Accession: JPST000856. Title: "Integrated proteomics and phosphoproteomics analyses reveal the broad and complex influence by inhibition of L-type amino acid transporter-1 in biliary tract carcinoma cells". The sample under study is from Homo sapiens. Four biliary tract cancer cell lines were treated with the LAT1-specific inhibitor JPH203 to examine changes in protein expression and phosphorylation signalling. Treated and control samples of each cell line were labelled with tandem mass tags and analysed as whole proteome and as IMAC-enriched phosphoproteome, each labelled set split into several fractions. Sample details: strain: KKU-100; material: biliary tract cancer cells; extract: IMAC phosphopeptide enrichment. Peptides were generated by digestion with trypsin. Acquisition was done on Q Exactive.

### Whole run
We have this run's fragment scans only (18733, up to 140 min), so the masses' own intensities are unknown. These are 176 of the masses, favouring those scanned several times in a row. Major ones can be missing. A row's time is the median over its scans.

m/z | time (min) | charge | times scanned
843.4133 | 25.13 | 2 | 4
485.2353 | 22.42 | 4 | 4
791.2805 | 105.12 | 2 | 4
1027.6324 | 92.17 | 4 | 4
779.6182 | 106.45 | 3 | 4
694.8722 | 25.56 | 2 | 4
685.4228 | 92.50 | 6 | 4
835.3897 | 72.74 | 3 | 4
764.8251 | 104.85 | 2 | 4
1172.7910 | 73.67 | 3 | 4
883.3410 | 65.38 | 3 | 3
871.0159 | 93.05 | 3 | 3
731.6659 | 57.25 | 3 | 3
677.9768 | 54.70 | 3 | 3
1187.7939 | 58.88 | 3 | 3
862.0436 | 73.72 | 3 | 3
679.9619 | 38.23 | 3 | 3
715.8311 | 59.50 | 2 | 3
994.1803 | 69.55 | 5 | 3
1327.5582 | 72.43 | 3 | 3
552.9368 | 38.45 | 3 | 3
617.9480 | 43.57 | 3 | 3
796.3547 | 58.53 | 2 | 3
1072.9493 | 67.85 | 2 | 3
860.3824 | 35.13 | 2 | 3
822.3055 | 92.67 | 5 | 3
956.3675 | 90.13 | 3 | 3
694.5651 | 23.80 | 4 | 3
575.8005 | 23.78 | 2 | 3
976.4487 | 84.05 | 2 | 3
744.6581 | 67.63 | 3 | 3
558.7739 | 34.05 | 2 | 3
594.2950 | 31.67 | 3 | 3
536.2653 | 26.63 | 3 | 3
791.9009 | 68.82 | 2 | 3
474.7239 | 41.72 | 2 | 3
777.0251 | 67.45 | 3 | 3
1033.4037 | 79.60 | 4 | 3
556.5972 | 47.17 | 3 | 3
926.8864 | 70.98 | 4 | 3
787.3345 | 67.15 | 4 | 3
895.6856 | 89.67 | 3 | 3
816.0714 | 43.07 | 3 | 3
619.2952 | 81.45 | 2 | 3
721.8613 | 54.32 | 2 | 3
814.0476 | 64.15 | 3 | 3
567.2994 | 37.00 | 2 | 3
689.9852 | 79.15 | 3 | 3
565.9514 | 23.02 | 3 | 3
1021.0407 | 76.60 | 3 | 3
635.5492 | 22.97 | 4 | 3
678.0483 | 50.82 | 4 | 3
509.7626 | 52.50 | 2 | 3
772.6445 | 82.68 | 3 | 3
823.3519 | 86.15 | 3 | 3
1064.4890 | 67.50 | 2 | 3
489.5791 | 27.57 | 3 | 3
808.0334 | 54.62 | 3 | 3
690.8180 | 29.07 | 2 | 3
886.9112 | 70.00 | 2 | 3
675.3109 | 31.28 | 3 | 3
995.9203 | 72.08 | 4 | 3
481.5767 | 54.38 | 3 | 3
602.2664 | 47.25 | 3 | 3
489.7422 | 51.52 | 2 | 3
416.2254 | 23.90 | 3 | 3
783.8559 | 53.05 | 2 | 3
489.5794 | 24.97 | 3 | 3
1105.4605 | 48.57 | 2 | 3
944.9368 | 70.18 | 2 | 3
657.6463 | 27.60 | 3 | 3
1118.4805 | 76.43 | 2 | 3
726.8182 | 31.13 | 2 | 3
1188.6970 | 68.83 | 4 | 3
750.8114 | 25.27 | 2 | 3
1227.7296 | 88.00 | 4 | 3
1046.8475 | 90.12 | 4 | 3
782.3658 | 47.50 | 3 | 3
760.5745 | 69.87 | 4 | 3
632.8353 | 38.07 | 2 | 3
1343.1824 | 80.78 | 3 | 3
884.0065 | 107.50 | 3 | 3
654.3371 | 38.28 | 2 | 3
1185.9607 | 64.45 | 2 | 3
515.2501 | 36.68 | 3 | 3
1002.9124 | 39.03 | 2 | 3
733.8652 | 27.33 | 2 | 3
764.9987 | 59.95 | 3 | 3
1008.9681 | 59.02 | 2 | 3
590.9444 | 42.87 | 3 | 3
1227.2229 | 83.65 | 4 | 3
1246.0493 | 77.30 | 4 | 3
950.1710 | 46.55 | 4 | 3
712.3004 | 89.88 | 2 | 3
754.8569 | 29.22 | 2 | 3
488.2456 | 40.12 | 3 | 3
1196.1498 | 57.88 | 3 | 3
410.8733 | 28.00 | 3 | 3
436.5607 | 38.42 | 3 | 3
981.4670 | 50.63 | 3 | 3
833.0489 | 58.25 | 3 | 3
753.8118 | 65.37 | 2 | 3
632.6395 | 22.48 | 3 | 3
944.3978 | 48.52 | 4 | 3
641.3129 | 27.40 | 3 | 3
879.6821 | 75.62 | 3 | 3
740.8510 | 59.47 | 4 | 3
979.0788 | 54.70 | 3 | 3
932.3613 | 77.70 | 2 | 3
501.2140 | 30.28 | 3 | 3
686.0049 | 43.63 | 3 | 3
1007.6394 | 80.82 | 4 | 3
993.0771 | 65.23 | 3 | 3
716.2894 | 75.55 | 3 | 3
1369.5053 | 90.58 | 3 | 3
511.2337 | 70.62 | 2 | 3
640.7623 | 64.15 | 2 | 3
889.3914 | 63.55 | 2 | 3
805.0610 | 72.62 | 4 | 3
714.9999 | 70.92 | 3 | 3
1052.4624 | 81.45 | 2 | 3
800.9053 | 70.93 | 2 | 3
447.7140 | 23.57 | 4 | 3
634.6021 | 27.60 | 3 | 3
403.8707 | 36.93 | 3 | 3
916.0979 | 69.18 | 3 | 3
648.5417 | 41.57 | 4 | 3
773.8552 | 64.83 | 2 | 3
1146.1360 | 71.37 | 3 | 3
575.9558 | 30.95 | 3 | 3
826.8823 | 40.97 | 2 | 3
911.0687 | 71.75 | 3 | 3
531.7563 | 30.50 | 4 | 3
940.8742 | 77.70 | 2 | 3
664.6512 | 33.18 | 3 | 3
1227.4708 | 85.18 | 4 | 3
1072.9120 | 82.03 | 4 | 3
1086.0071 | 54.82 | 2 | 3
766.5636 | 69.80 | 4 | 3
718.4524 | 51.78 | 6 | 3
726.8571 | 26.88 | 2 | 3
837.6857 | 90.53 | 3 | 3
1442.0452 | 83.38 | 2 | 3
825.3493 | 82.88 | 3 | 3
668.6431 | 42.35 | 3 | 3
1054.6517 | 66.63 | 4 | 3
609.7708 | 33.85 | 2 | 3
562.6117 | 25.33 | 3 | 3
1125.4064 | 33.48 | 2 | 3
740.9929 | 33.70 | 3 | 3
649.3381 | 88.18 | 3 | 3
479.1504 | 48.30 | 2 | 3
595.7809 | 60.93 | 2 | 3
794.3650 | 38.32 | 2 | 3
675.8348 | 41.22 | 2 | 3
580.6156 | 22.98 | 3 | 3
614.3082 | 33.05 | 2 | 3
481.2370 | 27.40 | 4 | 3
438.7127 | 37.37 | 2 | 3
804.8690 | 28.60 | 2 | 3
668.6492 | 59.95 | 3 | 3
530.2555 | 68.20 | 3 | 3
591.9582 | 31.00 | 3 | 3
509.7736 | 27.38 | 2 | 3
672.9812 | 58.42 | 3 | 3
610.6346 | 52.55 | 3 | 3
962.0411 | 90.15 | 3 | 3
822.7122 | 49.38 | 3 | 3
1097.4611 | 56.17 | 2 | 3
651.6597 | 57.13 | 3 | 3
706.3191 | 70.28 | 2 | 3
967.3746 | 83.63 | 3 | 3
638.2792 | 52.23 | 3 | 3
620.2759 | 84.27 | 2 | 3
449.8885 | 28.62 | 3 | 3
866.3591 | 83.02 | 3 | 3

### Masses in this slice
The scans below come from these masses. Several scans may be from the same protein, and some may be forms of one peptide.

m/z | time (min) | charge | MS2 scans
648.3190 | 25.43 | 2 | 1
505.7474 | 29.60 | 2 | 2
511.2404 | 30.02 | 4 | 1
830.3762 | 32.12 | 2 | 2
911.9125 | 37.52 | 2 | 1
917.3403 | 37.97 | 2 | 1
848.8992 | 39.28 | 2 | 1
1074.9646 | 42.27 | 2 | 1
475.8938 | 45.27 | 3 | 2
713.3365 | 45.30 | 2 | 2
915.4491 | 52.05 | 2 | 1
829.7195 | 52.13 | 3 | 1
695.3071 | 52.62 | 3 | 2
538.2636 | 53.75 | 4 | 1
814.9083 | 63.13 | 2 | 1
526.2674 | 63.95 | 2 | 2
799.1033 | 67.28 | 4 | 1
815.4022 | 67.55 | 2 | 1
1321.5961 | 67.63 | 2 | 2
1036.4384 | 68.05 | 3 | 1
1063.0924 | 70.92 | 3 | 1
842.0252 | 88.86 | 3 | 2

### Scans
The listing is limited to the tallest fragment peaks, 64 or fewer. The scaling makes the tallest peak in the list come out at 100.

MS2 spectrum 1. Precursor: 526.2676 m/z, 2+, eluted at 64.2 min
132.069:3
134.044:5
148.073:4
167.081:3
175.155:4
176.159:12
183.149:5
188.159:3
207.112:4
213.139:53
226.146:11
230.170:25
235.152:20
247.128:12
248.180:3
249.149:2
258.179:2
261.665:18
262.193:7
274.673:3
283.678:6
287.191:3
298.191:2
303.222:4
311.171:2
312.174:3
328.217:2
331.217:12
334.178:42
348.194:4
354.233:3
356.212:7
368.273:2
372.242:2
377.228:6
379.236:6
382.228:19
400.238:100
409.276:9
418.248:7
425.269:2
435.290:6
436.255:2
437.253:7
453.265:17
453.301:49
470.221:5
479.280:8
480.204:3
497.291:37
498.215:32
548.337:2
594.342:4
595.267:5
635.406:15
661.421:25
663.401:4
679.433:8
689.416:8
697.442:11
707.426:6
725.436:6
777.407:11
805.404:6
Sequence: (tmt)-TS(ph)PPLLD, 0.99
Explained peaks:
ion	m/z
y1	134.044
whole tag	230.170
y2	247.128
a1	303.222
b1	331.217
b2-98	400.238
a2	470.221
b2-18	480.204
b3-98	497.291
b2	498.215
b4-98	594.342
b3	595.267
b5-98	707.426
a5	777.407
b5	805.404

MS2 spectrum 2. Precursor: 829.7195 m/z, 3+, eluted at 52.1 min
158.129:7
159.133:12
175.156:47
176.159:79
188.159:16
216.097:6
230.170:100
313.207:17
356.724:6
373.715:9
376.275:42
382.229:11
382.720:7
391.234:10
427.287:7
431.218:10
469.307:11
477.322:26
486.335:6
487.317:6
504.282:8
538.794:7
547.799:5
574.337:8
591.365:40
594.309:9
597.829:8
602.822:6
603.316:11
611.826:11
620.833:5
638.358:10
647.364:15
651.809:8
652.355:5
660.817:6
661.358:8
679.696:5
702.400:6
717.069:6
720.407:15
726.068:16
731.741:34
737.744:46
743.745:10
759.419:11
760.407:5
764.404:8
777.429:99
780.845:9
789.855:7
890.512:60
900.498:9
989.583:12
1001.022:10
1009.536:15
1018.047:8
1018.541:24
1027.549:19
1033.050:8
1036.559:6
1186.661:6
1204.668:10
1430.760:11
Sequence: no reliable match

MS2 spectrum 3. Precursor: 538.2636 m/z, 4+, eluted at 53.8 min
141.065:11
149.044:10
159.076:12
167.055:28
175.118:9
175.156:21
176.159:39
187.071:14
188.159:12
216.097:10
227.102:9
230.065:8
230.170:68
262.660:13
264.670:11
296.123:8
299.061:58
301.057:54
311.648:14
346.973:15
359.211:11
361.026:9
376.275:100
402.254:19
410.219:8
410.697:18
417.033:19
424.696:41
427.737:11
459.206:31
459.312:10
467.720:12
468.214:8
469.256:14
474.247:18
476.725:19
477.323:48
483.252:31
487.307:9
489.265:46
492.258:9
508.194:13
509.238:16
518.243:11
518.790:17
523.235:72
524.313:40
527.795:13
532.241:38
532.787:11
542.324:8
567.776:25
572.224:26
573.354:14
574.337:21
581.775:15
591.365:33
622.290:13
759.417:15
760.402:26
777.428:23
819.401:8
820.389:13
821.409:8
Sequence: (tmt)-S(ph)RS(ph)PESQVIGENTK(tmt), 0.95
Explained peaks:
ion	m/z
whole tag	230.170
b3-98^2+	311.648
y1	376.275
b5-98^2+	424.696
y2-18	459.312
b6-98^2+	468.214
y2	477.323
b6-18^2+	508.194
b7-98^2+	532.241
b7-18^2+	572.224
y3-18	573.354
y3-17	574.337
b8-98^2+	581.775
y3	591.365
b3-98	622.290
y5-18	759.417
y5-17	760.402
y5	777.428

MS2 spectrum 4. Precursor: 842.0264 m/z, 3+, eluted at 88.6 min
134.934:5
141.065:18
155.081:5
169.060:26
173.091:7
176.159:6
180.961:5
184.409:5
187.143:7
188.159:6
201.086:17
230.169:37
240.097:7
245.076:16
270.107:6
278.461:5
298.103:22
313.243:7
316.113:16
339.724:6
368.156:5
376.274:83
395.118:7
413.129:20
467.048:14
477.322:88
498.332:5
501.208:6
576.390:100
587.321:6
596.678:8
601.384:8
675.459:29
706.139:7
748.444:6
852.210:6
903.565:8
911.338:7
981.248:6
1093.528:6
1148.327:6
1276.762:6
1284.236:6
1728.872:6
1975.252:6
Sequence: no peptide assigned

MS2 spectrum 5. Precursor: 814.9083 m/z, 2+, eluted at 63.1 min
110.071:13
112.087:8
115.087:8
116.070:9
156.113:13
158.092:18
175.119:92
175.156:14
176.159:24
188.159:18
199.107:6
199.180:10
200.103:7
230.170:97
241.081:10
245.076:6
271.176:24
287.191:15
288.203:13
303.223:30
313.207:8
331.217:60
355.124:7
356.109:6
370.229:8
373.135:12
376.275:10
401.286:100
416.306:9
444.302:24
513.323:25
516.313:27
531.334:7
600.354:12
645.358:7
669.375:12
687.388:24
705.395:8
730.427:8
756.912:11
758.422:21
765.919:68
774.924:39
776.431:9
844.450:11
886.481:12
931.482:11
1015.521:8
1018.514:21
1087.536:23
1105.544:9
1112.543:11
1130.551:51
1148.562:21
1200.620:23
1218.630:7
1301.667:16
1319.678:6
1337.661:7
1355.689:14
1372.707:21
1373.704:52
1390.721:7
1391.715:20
Sequence: (tmt)-TLS(ph)SSAQEDIIR, 0.75; else (tmt)-TLSS(ph)SAQEDIIR, 0.20
Explained peaks (top candidate):
ion	m/z
R-17 immonium	112.087
y1-17	158.092
y1	175.119
int(AQ)	200.103
whole tag	230.170
int(ED)	245.076
y2-17	271.176
y2	288.203
a1	303.223
b1	331.217
int(QED-18)	355.124
int(QED)	373.135
y3	401.286
a2	416.306
b2	444.302
b3-98	513.323
y4	516.313
b4-98	600.354
y5	645.358
b5-98	687.388
b6-98	758.422
parent-98^2+	765.919
y7	844.450
b7-98	886.481
y8	931.482
b8-98	1015.521
y9	1018.514
y10-98	1087.536
b9-98	1130.551
y11-98	1200.620

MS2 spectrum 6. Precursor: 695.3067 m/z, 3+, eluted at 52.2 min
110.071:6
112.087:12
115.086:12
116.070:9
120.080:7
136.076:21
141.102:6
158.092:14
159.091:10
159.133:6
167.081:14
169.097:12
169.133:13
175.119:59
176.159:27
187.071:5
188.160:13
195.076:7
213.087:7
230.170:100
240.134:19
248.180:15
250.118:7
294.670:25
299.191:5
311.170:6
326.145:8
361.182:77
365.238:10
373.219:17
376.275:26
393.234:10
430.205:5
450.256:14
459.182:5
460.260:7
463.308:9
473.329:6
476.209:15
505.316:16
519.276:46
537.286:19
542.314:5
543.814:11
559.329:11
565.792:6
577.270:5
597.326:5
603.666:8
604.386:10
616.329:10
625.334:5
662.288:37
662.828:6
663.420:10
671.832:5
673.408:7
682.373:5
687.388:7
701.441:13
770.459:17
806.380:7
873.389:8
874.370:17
Sequence: unidentified

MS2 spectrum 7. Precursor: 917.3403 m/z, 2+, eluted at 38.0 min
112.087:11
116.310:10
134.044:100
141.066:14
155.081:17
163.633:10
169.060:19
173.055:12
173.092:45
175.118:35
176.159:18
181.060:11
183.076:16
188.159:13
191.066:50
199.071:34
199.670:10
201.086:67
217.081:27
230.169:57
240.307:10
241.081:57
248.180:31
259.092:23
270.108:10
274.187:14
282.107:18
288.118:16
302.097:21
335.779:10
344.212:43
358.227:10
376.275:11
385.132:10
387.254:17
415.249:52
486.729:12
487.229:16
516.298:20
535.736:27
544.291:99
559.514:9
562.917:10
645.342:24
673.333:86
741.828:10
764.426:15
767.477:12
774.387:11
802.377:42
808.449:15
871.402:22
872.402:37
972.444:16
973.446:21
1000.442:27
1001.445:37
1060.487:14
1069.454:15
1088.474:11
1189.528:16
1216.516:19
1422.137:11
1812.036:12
Sequence: (tmt)-NAEEES(ph)ESEAEEGD, 0.80; else (tmt)-NAEEESES(ph)EAEEGD, 0.15
Explained peaks (top candidate):
ion	m/z
y1	134.044
y2-18	173.055
y2	191.066
whole tag	230.169
int(SEA-18)	270.108
int(SEA)	288.118
y3-18	302.097
b1	344.212
a2	387.254
b2	415.249
a3	516.298
b3	544.291
a4	645.342
b4	673.333
b5	802.377
b6-98	871.402
b7-98	1000.442
b9-98	1216.516

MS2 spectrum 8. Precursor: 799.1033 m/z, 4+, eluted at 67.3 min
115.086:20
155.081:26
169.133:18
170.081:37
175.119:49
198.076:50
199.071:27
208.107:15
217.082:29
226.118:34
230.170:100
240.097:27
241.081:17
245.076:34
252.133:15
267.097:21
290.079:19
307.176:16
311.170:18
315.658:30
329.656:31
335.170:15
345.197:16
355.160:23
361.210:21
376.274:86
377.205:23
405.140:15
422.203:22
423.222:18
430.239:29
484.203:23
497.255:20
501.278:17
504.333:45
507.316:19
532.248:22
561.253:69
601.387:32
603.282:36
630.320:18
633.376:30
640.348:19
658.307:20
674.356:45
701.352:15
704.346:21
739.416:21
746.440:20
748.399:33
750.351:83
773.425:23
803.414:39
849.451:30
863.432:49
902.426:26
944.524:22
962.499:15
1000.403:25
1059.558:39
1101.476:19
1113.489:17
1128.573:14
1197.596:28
Sequence: (tmt)-M(ox)PETVPQEEMPGPPLNSES(ph)GEEAPTGR picked at isotope +2, 0.40; else (tmt)-M(ox)PETVPQEEMPGPPLN(deam)S(ph)ESGEEAPTGR picked at isotope +1, 0.30; else (tmt)-M(ox)PETVPQEEMPGPPLNS(ph)ESGEEAPTGR picked at isotope +2, 0.15
Explained peaks (top candidate):
ion	m/z
y1	175.119
whole tag	230.170
b1	377.205
y4	430.239
y5	501.278
y6	630.320
b4-64	640.348
b4	704.346
b5-64	739.416
b5	803.414
y11-98	1101.476

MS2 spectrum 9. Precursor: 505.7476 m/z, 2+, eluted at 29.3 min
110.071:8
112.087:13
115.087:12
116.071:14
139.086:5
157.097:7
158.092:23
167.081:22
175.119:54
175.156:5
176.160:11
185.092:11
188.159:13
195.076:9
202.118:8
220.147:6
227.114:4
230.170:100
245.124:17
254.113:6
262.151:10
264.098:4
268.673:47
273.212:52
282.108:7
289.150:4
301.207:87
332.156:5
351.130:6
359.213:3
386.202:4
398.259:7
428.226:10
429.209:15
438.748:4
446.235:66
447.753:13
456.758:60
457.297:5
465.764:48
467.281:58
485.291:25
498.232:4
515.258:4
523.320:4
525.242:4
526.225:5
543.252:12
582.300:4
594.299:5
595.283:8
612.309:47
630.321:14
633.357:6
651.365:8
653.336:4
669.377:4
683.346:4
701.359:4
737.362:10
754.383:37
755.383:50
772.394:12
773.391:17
Sequence: (tmt)-APS(ph)PSSR, 0.99
Explained peaks:
ion	m/z
R-17 immonium	112.087
int(PS-28)	157.097
y1-17	158.092
int(PS-18)	167.081
y1	175.119
int(PS)	185.092
whole tag	230.170
y2-17	245.124
y2	262.151
a1	273.212
b1	301.207
y3-17	332.156
b2	398.259
y4-18	428.226
y4-17	429.209
y4	446.235
parent-98^2+	456.758
b3-98	467.281
y5-98	515.258
y6-98	612.309
b5-98	651.365

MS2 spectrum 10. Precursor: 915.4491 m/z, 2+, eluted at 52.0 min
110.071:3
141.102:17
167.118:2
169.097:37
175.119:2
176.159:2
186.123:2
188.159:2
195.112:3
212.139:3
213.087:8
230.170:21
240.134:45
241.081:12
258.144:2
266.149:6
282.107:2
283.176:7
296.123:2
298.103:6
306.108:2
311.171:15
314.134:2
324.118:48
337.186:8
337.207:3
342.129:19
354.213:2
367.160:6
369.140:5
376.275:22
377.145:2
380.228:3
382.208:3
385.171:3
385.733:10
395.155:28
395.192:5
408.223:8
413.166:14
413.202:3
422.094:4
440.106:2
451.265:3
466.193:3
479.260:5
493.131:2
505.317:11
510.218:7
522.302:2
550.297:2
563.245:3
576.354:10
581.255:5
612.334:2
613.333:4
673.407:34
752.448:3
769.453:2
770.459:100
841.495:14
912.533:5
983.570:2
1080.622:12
Sequence: (ac)-S(ph)ETAPAAPAAAPPAEK(tmt), 0.85; else (ac)-SET(ph)APAAPAAAPPAEK(tmt), 0.10
Explained peaks (top candidate):
ion	m/z
int(AP-28)	141.102
int(PP-28)	167.118
int(AP)	169.097
int(PP)	195.112
whole tag	230.170
int(APA)	240.134
b2-98	241.081
int(APP)	266.149
int(APAA)	311.171
int(PAAP)	337.186
b3-98	342.129
y1	376.275
int(PPAE)	395.192
int(PAAPA)	408.223
b4-98	413.166
b3-18	422.094
b3	440.106
int(PAAPAA)	479.260
b4-18	493.131
y2	505.317
b5-98	510.218
y3	576.354
b6-98	581.255
y4	673.407
y5-18	752.448
y5	770.459
y6	841.495
y7	912.533
y8	983.570
y9	1080.622

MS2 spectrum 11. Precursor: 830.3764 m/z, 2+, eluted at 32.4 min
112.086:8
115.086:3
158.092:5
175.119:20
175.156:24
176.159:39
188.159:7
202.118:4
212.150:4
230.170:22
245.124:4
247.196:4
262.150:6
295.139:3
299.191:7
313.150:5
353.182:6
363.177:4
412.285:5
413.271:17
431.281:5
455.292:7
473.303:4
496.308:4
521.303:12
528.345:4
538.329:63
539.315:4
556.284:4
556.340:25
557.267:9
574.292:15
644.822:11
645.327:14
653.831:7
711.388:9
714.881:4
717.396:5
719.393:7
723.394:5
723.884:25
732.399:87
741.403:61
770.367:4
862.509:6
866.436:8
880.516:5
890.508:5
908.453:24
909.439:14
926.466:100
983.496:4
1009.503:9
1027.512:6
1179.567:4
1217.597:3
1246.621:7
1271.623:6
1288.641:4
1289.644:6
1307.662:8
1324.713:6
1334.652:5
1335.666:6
Sequence: (tmt)-S(ph)RT(ph)PPSAPSQSR, 0.75; else (tmt)-S(ph)RTPPS(ph)APSQSR, 0.20
Explained peaks (top candidate):
ion	m/z
R-17 immonium	112.086
y1-17	158.092
y1	175.119
whole tag	230.170
y2-17	245.124
y2	262.150
int(PSQ-18)	295.139
int(PSQ)	313.150
int(PPSA)	353.182
b2-98	455.292
y5-18	556.284
y5-17	557.267
y5	574.292
y6	645.327
y9-18	908.453
y9-17	909.439
y9	926.466
y10-98	1009.503

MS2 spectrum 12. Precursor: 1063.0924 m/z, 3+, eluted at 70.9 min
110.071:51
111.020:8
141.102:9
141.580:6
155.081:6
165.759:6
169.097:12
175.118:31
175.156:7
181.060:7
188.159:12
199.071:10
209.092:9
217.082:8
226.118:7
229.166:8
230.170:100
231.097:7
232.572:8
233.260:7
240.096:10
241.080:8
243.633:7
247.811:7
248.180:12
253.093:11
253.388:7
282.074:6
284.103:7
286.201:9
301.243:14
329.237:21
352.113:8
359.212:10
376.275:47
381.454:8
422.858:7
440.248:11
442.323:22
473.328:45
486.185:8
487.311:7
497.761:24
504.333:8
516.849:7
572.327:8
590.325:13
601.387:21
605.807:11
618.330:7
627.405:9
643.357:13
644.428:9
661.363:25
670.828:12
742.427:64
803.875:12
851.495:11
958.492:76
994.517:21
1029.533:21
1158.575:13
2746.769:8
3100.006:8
Sequence: (tmt)-VIGQDHDFS(ph)ES(ph)S(ph)EEEAPAEASSGALR, 0.95
Explained peaks:
ion	m/z
H immonium	110.071
int(AP-28)	141.102
int(AP)	169.097
y1	175.118
whole tag	230.170
y5-17^2+	243.633
int(DH)	253.093
a1	301.243
b1	329.237
b6^2+	440.248
b2	442.323
b7^2+	497.761
y6	590.325
b9-98^2+	605.807
b4	627.405
y7-18	643.357
y7	661.363
b5	742.427
y10	958.492
b7	994.517
y11	1029.533
y12	1158.575

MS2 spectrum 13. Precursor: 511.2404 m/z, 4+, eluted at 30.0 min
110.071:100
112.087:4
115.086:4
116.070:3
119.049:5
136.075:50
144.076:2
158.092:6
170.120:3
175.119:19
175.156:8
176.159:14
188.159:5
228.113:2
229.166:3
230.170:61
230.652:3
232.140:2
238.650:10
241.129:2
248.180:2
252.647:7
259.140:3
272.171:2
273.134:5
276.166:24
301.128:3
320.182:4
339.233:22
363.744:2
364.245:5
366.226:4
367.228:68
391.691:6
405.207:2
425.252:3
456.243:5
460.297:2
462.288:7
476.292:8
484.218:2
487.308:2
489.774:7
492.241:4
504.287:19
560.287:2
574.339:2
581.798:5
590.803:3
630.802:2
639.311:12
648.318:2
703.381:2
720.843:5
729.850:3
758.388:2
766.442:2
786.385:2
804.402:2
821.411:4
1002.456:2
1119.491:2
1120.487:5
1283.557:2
Sequence: (tmt)-HHYDS(ph)DEK(tmt)SETR, 0.98
Explained peaks:
ion	m/z
H immonium	110.071
R-17 immonium	112.087
Y immonium	136.075
y1-17	158.092
y1	175.119
whole tag	230.170
b2^2+	252.647
y2-17	259.140
int(HY-28)	273.134
y2	276.166
int(HY)	301.128
a1	339.233
b1	367.228
b4^2+	391.691
y3	405.207
y5^2+	425.252
a2	476.292
int(EK(tmt))	487.308
y6^2+	489.774
y4	492.241
b2	504.287
int(EK(tmt)S)	574.339
y8-98^2+	581.798
y9-98^2+	639.311
int(EK(tmt)SE)	703.381
y10-98^2+	720.843

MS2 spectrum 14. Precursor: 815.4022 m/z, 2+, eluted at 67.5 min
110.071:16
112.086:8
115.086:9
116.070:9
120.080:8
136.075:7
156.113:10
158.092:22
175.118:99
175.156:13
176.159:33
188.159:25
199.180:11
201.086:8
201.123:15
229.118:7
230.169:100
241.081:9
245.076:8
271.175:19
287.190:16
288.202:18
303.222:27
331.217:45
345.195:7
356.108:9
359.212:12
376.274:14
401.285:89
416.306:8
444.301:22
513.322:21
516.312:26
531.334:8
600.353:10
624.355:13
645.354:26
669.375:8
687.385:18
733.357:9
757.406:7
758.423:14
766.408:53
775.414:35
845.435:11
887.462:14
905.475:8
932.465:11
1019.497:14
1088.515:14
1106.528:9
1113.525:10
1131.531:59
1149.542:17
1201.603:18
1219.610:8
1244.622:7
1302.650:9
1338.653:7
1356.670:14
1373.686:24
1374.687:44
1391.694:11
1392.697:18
Sequence: (tmt)-TLSSS(ph)AQ(deam)EDIIR, 0.90
Explained peaks:
ion	m/z
R-17 immonium	112.086
y1-17	158.092
y1	175.118
int(AQ(deam))	201.086
int(LS)	201.123
int(DI)	229.118
whole tag	230.169
int(ED)	245.076
y2-17	271.175
y2	288.202
a1	303.222
b1	331.217
y3	401.285
a2	416.306
b2	444.301
b3-18	513.322
y4	516.312
b3	531.334
b4-18	600.353
y5	645.354
b5-98	687.385
b6-98	758.423
parent-98^2+	766.408
y7	845.435
b7-98	887.462
y10-98	1088.515
b9-98	1131.531
y11-98	1201.603
b10-98	1244.622

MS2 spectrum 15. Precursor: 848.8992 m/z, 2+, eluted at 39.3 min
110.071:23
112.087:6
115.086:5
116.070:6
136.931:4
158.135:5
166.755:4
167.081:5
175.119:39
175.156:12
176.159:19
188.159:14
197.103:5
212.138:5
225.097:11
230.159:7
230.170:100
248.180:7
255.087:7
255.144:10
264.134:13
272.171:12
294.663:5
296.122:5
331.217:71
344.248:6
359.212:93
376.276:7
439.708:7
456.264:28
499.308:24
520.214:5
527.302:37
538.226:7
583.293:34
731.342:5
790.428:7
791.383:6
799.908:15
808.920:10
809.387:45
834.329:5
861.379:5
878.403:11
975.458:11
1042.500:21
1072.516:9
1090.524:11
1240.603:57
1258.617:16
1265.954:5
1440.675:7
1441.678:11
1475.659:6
Sequence: (tmt)-EPAPPS(ph)PESHSPR, 0.99
Explained peaks:
ion	m/z
H immonium	110.071
R-17 immonium	112.087
y1	175.119
int(SH-28)	197.103
int(SH)	225.097
whole tag	230.170
y2-17	255.144
y2	272.171
a1	331.217
b1	359.212
y8-98^2+	439.708
b2	456.264
a3	499.308
b3	527.302
int(PESHS)	538.226
y5	583.293
b6-98	790.428
y7-18	791.383
parent-98^2+	799.908
y7	809.387
y8-98	878.403
y9-98	975.458
y10-98	1072.516
b10-98	1240.603

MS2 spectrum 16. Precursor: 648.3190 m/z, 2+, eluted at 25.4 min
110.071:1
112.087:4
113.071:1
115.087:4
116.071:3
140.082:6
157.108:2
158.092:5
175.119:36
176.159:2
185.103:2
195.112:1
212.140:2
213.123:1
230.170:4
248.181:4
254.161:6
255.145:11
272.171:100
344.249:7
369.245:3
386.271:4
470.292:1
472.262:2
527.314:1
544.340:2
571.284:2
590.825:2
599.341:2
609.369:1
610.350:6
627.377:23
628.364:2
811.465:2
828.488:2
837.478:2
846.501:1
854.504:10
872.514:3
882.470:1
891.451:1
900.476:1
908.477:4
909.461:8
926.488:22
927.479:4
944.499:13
Sequence: (tmt)-RTGT(ph)PSDPR, 0.90; else (tmt)-RTGTPS(ph)DPR, 0.05
Explained peaks (top candidate):
ion	m/z
R-17 immonium	112.087
y1-18	157.108
y1-17	158.092
y1	175.119
whole tag	230.170
y2-18	254.161
y2-17	255.145
y2	272.171
b1	386.271
b2-17	470.292
b3-17	527.314
b3	544.340
y5	571.284
b4-98	627.377
b6-98	811.465
b7-98	926.488

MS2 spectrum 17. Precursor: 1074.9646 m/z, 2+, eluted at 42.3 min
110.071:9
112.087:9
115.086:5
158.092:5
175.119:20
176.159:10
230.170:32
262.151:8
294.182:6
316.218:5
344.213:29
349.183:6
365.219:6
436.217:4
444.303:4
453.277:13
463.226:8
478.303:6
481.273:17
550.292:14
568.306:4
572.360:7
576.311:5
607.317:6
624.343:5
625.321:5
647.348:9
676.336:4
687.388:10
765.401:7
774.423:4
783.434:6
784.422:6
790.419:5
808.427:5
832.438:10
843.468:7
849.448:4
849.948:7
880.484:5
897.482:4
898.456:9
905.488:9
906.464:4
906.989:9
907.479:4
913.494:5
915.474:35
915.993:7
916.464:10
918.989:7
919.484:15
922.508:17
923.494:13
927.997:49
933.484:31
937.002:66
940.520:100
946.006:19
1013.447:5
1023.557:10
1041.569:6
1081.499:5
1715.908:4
Sequence: (tmt)-NHS(ph)GS(ph)RT(ph)PPVALNSSR, 0.40
Explained peaks:
ion	m/z
H immonium	110.071
R-17 immonium	112.087
y1-17	158.092
y1	175.119
whole tag	230.170
y2	262.151
int(PPV)	294.182
a1	316.218
b1	344.213
y3	349.183
int(PPVA)	365.219
a2	453.277
y4	463.226
int(PPVAL)	478.303
b2	481.273
b3-98	550.292
y5	576.311
b4-98	607.317
y6	647.348
y8	843.468
y9-18	922.508
y9-17	923.494
y9	940.520
y10-98	1023.557

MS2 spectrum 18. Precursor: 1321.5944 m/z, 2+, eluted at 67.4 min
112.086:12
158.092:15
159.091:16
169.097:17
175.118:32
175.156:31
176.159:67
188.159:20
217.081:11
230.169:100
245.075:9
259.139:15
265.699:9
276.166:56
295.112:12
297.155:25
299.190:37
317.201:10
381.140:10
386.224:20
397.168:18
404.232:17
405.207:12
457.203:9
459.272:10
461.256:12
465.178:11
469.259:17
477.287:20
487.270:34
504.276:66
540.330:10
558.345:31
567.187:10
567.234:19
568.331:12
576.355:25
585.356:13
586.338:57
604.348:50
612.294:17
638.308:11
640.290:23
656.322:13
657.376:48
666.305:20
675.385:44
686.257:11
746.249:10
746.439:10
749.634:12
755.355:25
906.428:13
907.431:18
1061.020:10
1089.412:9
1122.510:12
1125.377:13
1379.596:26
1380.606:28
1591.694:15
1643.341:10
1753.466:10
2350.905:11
Sequence: (tmt)-S(ph)STVAPAQPDGAESEWTDVETR, 0.90
Explained peaks:
ion	m/z
R-17 immonium	112.086
y1-17	158.092
W immonium	159.091
y1	175.118
whole tag	230.169
y2-17	259.139
y2	276.166
int(PAQ)	297.155
b2-98	386.224
b1	397.168
y3	405.207
b3-98	487.270
y4	504.276
b3-18	567.234
b4-98	586.338
b5-98	657.376
b4-18	666.305
b5	755.355
y7	906.428
y9	1122.510
y12	1379.596
y12 13C	1380.606
y14	1591.694

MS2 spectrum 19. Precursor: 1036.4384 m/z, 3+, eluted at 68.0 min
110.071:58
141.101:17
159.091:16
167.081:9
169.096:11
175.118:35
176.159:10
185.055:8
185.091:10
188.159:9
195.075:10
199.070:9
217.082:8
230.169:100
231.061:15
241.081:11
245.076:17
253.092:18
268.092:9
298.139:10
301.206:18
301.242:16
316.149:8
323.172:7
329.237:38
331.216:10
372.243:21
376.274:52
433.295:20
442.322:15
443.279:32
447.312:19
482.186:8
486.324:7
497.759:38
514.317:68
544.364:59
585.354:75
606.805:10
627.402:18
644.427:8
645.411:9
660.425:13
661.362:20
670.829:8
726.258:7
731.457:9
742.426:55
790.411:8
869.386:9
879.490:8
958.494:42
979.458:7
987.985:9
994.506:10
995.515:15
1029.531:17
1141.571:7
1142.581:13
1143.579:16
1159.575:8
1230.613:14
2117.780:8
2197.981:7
Sequence: (tmt)-VIGQDHDFS(ph)ESS(ph)EEEAPAEASSGALR, 0.30; else (tmt)-VIGQDHDFSES(ph)S(ph)EEEAPAEASSGALR, 0.30; else (tmt)-VIGQDHDFS(ph)ES(ph)SEEEAPAEASSGALR, 0.25
Explained peaks (top candidate):
ion	m/z
H immonium	110.071
y1	175.118
whole tag	230.169
int(EAP)	298.139
a1	301.242
b1	329.237
b2	442.322
b7^2+	497.759
b4	627.402
y7	661.362
b5	742.426
y8	790.411
b6	879.490
y10	958.494
b7	994.506
y11	1029.531
b8	1141.571

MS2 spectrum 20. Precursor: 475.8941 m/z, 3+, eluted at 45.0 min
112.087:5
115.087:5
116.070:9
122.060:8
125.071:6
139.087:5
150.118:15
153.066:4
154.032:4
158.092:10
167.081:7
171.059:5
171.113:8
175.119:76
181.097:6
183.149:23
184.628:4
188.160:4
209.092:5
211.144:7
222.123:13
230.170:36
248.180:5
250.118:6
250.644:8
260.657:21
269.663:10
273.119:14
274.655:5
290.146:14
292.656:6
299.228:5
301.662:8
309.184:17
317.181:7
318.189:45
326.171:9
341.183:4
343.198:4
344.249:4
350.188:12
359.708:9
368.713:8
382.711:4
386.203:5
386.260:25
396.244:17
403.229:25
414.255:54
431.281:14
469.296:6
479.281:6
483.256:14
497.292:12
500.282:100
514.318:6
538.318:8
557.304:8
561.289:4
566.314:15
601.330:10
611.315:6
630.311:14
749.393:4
Sequence: (tmt)-PSM(ox)S(ph)PTPLDR, 0.95
Explained peaks:
ion	m/z
R-17 immonium	112.087
y1-17	158.092
y1	175.119
int(PL-28)	183.149
int(PL)	211.144
whole tag	230.170
y4^2+	250.644
y2-17	273.119
y2	290.146
y5-17^2+	292.656
a1	299.228
int(PLD)	326.171
y6-17^2+	341.183
y3-17	386.203
a2	386.260
b2-18	396.244
y3	403.229
b2	414.255
y4-17	483.256
b3-64	497.292
y4	500.282
b3	561.289
y5	601.330
b4-98	630.311

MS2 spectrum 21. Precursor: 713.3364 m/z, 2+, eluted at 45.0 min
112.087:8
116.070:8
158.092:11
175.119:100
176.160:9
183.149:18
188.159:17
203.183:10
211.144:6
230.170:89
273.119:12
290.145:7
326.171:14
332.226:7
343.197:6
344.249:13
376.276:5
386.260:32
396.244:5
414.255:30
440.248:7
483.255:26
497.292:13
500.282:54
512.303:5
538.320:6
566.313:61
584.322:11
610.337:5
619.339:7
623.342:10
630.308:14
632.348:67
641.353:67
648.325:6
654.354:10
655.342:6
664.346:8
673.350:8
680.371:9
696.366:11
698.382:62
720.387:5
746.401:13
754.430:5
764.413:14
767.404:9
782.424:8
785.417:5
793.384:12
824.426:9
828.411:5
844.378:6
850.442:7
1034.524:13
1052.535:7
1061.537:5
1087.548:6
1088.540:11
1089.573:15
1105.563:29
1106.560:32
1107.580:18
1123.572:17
The same neutral mass as scan 20, at another charge and at about the same time. Recurring here: that scan's b2, y1, y2 and y4.
Sequence: (tmt)-PSM(ox)S(ph)PTPLDR, 0.90; else (tmt)-PSM(ox)SPT(ph)PLDR, 0.05
Explained peaks (top candidate):
ion	m/z
R-17 immonium	112.087
y1-17	158.092
y1	175.119
whole tag	230.170
y2-17	273.119
y2	290.145
int(PLD)	326.171
a2	386.260
b2-18	396.244
b2	414.255
y4-17	483.255
b3-64	497.292
y4	500.282
b4-98	630.308
parent-98^2+	664.346
y6-18	680.371
y6	698.382
y7-98	767.404
b6-98	828.411

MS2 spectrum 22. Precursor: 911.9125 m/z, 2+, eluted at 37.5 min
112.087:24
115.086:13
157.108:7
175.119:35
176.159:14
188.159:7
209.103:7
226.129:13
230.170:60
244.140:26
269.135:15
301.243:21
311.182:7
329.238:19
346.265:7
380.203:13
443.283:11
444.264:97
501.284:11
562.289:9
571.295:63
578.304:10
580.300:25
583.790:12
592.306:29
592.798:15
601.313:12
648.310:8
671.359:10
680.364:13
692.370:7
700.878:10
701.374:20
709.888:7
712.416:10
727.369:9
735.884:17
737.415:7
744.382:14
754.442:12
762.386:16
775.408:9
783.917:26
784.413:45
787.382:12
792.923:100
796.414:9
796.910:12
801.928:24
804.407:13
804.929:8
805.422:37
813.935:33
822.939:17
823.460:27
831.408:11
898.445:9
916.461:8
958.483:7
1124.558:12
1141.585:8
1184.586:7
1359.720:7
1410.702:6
Sequence: (tmt)-VDGPRS(ph)PSYGRS(ph)R, 0.90
Explained peaks:
ion	m/z
R-17 immonium	112.087
y1-18	157.108
y1	175.119
whole tag	230.170
y2-98	244.140
a1	301.243
int(GPR)	311.182
b1	329.238
b2	444.264
b3	501.284
b11-98^2+	692.370
b5-17	737.415
b5	754.442
y7-98	804.407
b6-98	823.460

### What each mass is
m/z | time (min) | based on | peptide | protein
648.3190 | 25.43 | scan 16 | (tmt)-RTGT(ph)PSDPR (site uncertain) | CTNND1
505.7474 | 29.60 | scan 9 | (tmt)-APS(ph)PSSR | SRRM2
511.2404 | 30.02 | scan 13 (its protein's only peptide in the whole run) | (tmt)-HHYDS(ph)DEK(tmt)SETR | DDX50 (rests on one peptide)
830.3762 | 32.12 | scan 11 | (tmt)-S(ph)RT(ph)PPSAPSQSR (site uncertain) | SRRM2
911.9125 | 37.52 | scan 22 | (tmt)-VDGPRS(ph)PSYGRS(ph)R | SRSF1
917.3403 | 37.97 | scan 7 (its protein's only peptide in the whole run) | (tmt)-NAEEES(ph)ESEAEEGD (site uncertain) | BZW1 (rests on one peptide)
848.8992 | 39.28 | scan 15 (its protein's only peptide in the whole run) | (tmt)-EPAPPS(ph)PESHSPR | ACBD4 (rests on one peptide)
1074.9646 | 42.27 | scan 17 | (tmt)-NHS(ph)GS(ph)RT(ph)PPVALNSSR (only a guess) | SRRM2, if the peptide is right
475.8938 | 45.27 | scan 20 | (tmt)-PSM(ox)S(ph)PTPLDR | SRRM2
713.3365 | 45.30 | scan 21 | (tmt)-PSM(ox)S(ph)PTPLDR (site uncertain) | SRRM2
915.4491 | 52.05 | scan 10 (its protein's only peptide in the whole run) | (ac)-S(ph)ETAPAAPAAAPPAEK(tmt) (site uncertain) | H1-2 (rests on one peptide)
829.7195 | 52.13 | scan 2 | no label | -
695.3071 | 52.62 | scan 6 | no label | -
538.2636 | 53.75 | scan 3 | (tmt)-S(ph)RS(ph)PESQVIGENTK(tmt) | ZRANB2
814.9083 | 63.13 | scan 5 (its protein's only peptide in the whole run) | (tmt)-TLS(ph)SSAQEDIIR (site uncertain) | SH2D4A (rests on one peptide)
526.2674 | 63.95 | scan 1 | (tmt)-TS(ph)PPLLD | SRRM2 (or a close relative)
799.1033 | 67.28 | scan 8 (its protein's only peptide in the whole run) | (tmt)-M(ox)PETVPQEEMPGPPLNSES(ph)GEEAPTGR picked at isotope +2 (modification uncertain) | POLR1G (rests on one peptide)
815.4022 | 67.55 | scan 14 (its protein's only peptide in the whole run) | (tmt)-TLSSS(ph)AQ(deam)EDIIR | SH2D4A (rests on one peptide)
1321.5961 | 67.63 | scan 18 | (tmt)-S(ph)STVAPAQPDGAESEWTDVETR | KIF23
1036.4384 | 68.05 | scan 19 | (tmt)-VIGQDHDFS(ph)ESS(ph)EEEAPAEASSGALR (site uncertain) | SP100
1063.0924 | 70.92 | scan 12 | (tmt)-VIGQDHDFS(ph)ES(ph)S(ph)EEEAPAEASSGALR | SP100
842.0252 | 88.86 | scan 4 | no label | -

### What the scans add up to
- Scans 1, 9, 11, 20 and 21: 4 peptides of Serine/arginine repetitive matrix protein 2 (SRRM2, Q9UQ35). These scans cover residues 2120-2129, 2397-2403, 2407-2418 and 2424-2430 of its 2752 residues. 1 of the peptides could also come from a close relative. Scan 17 may belong here too.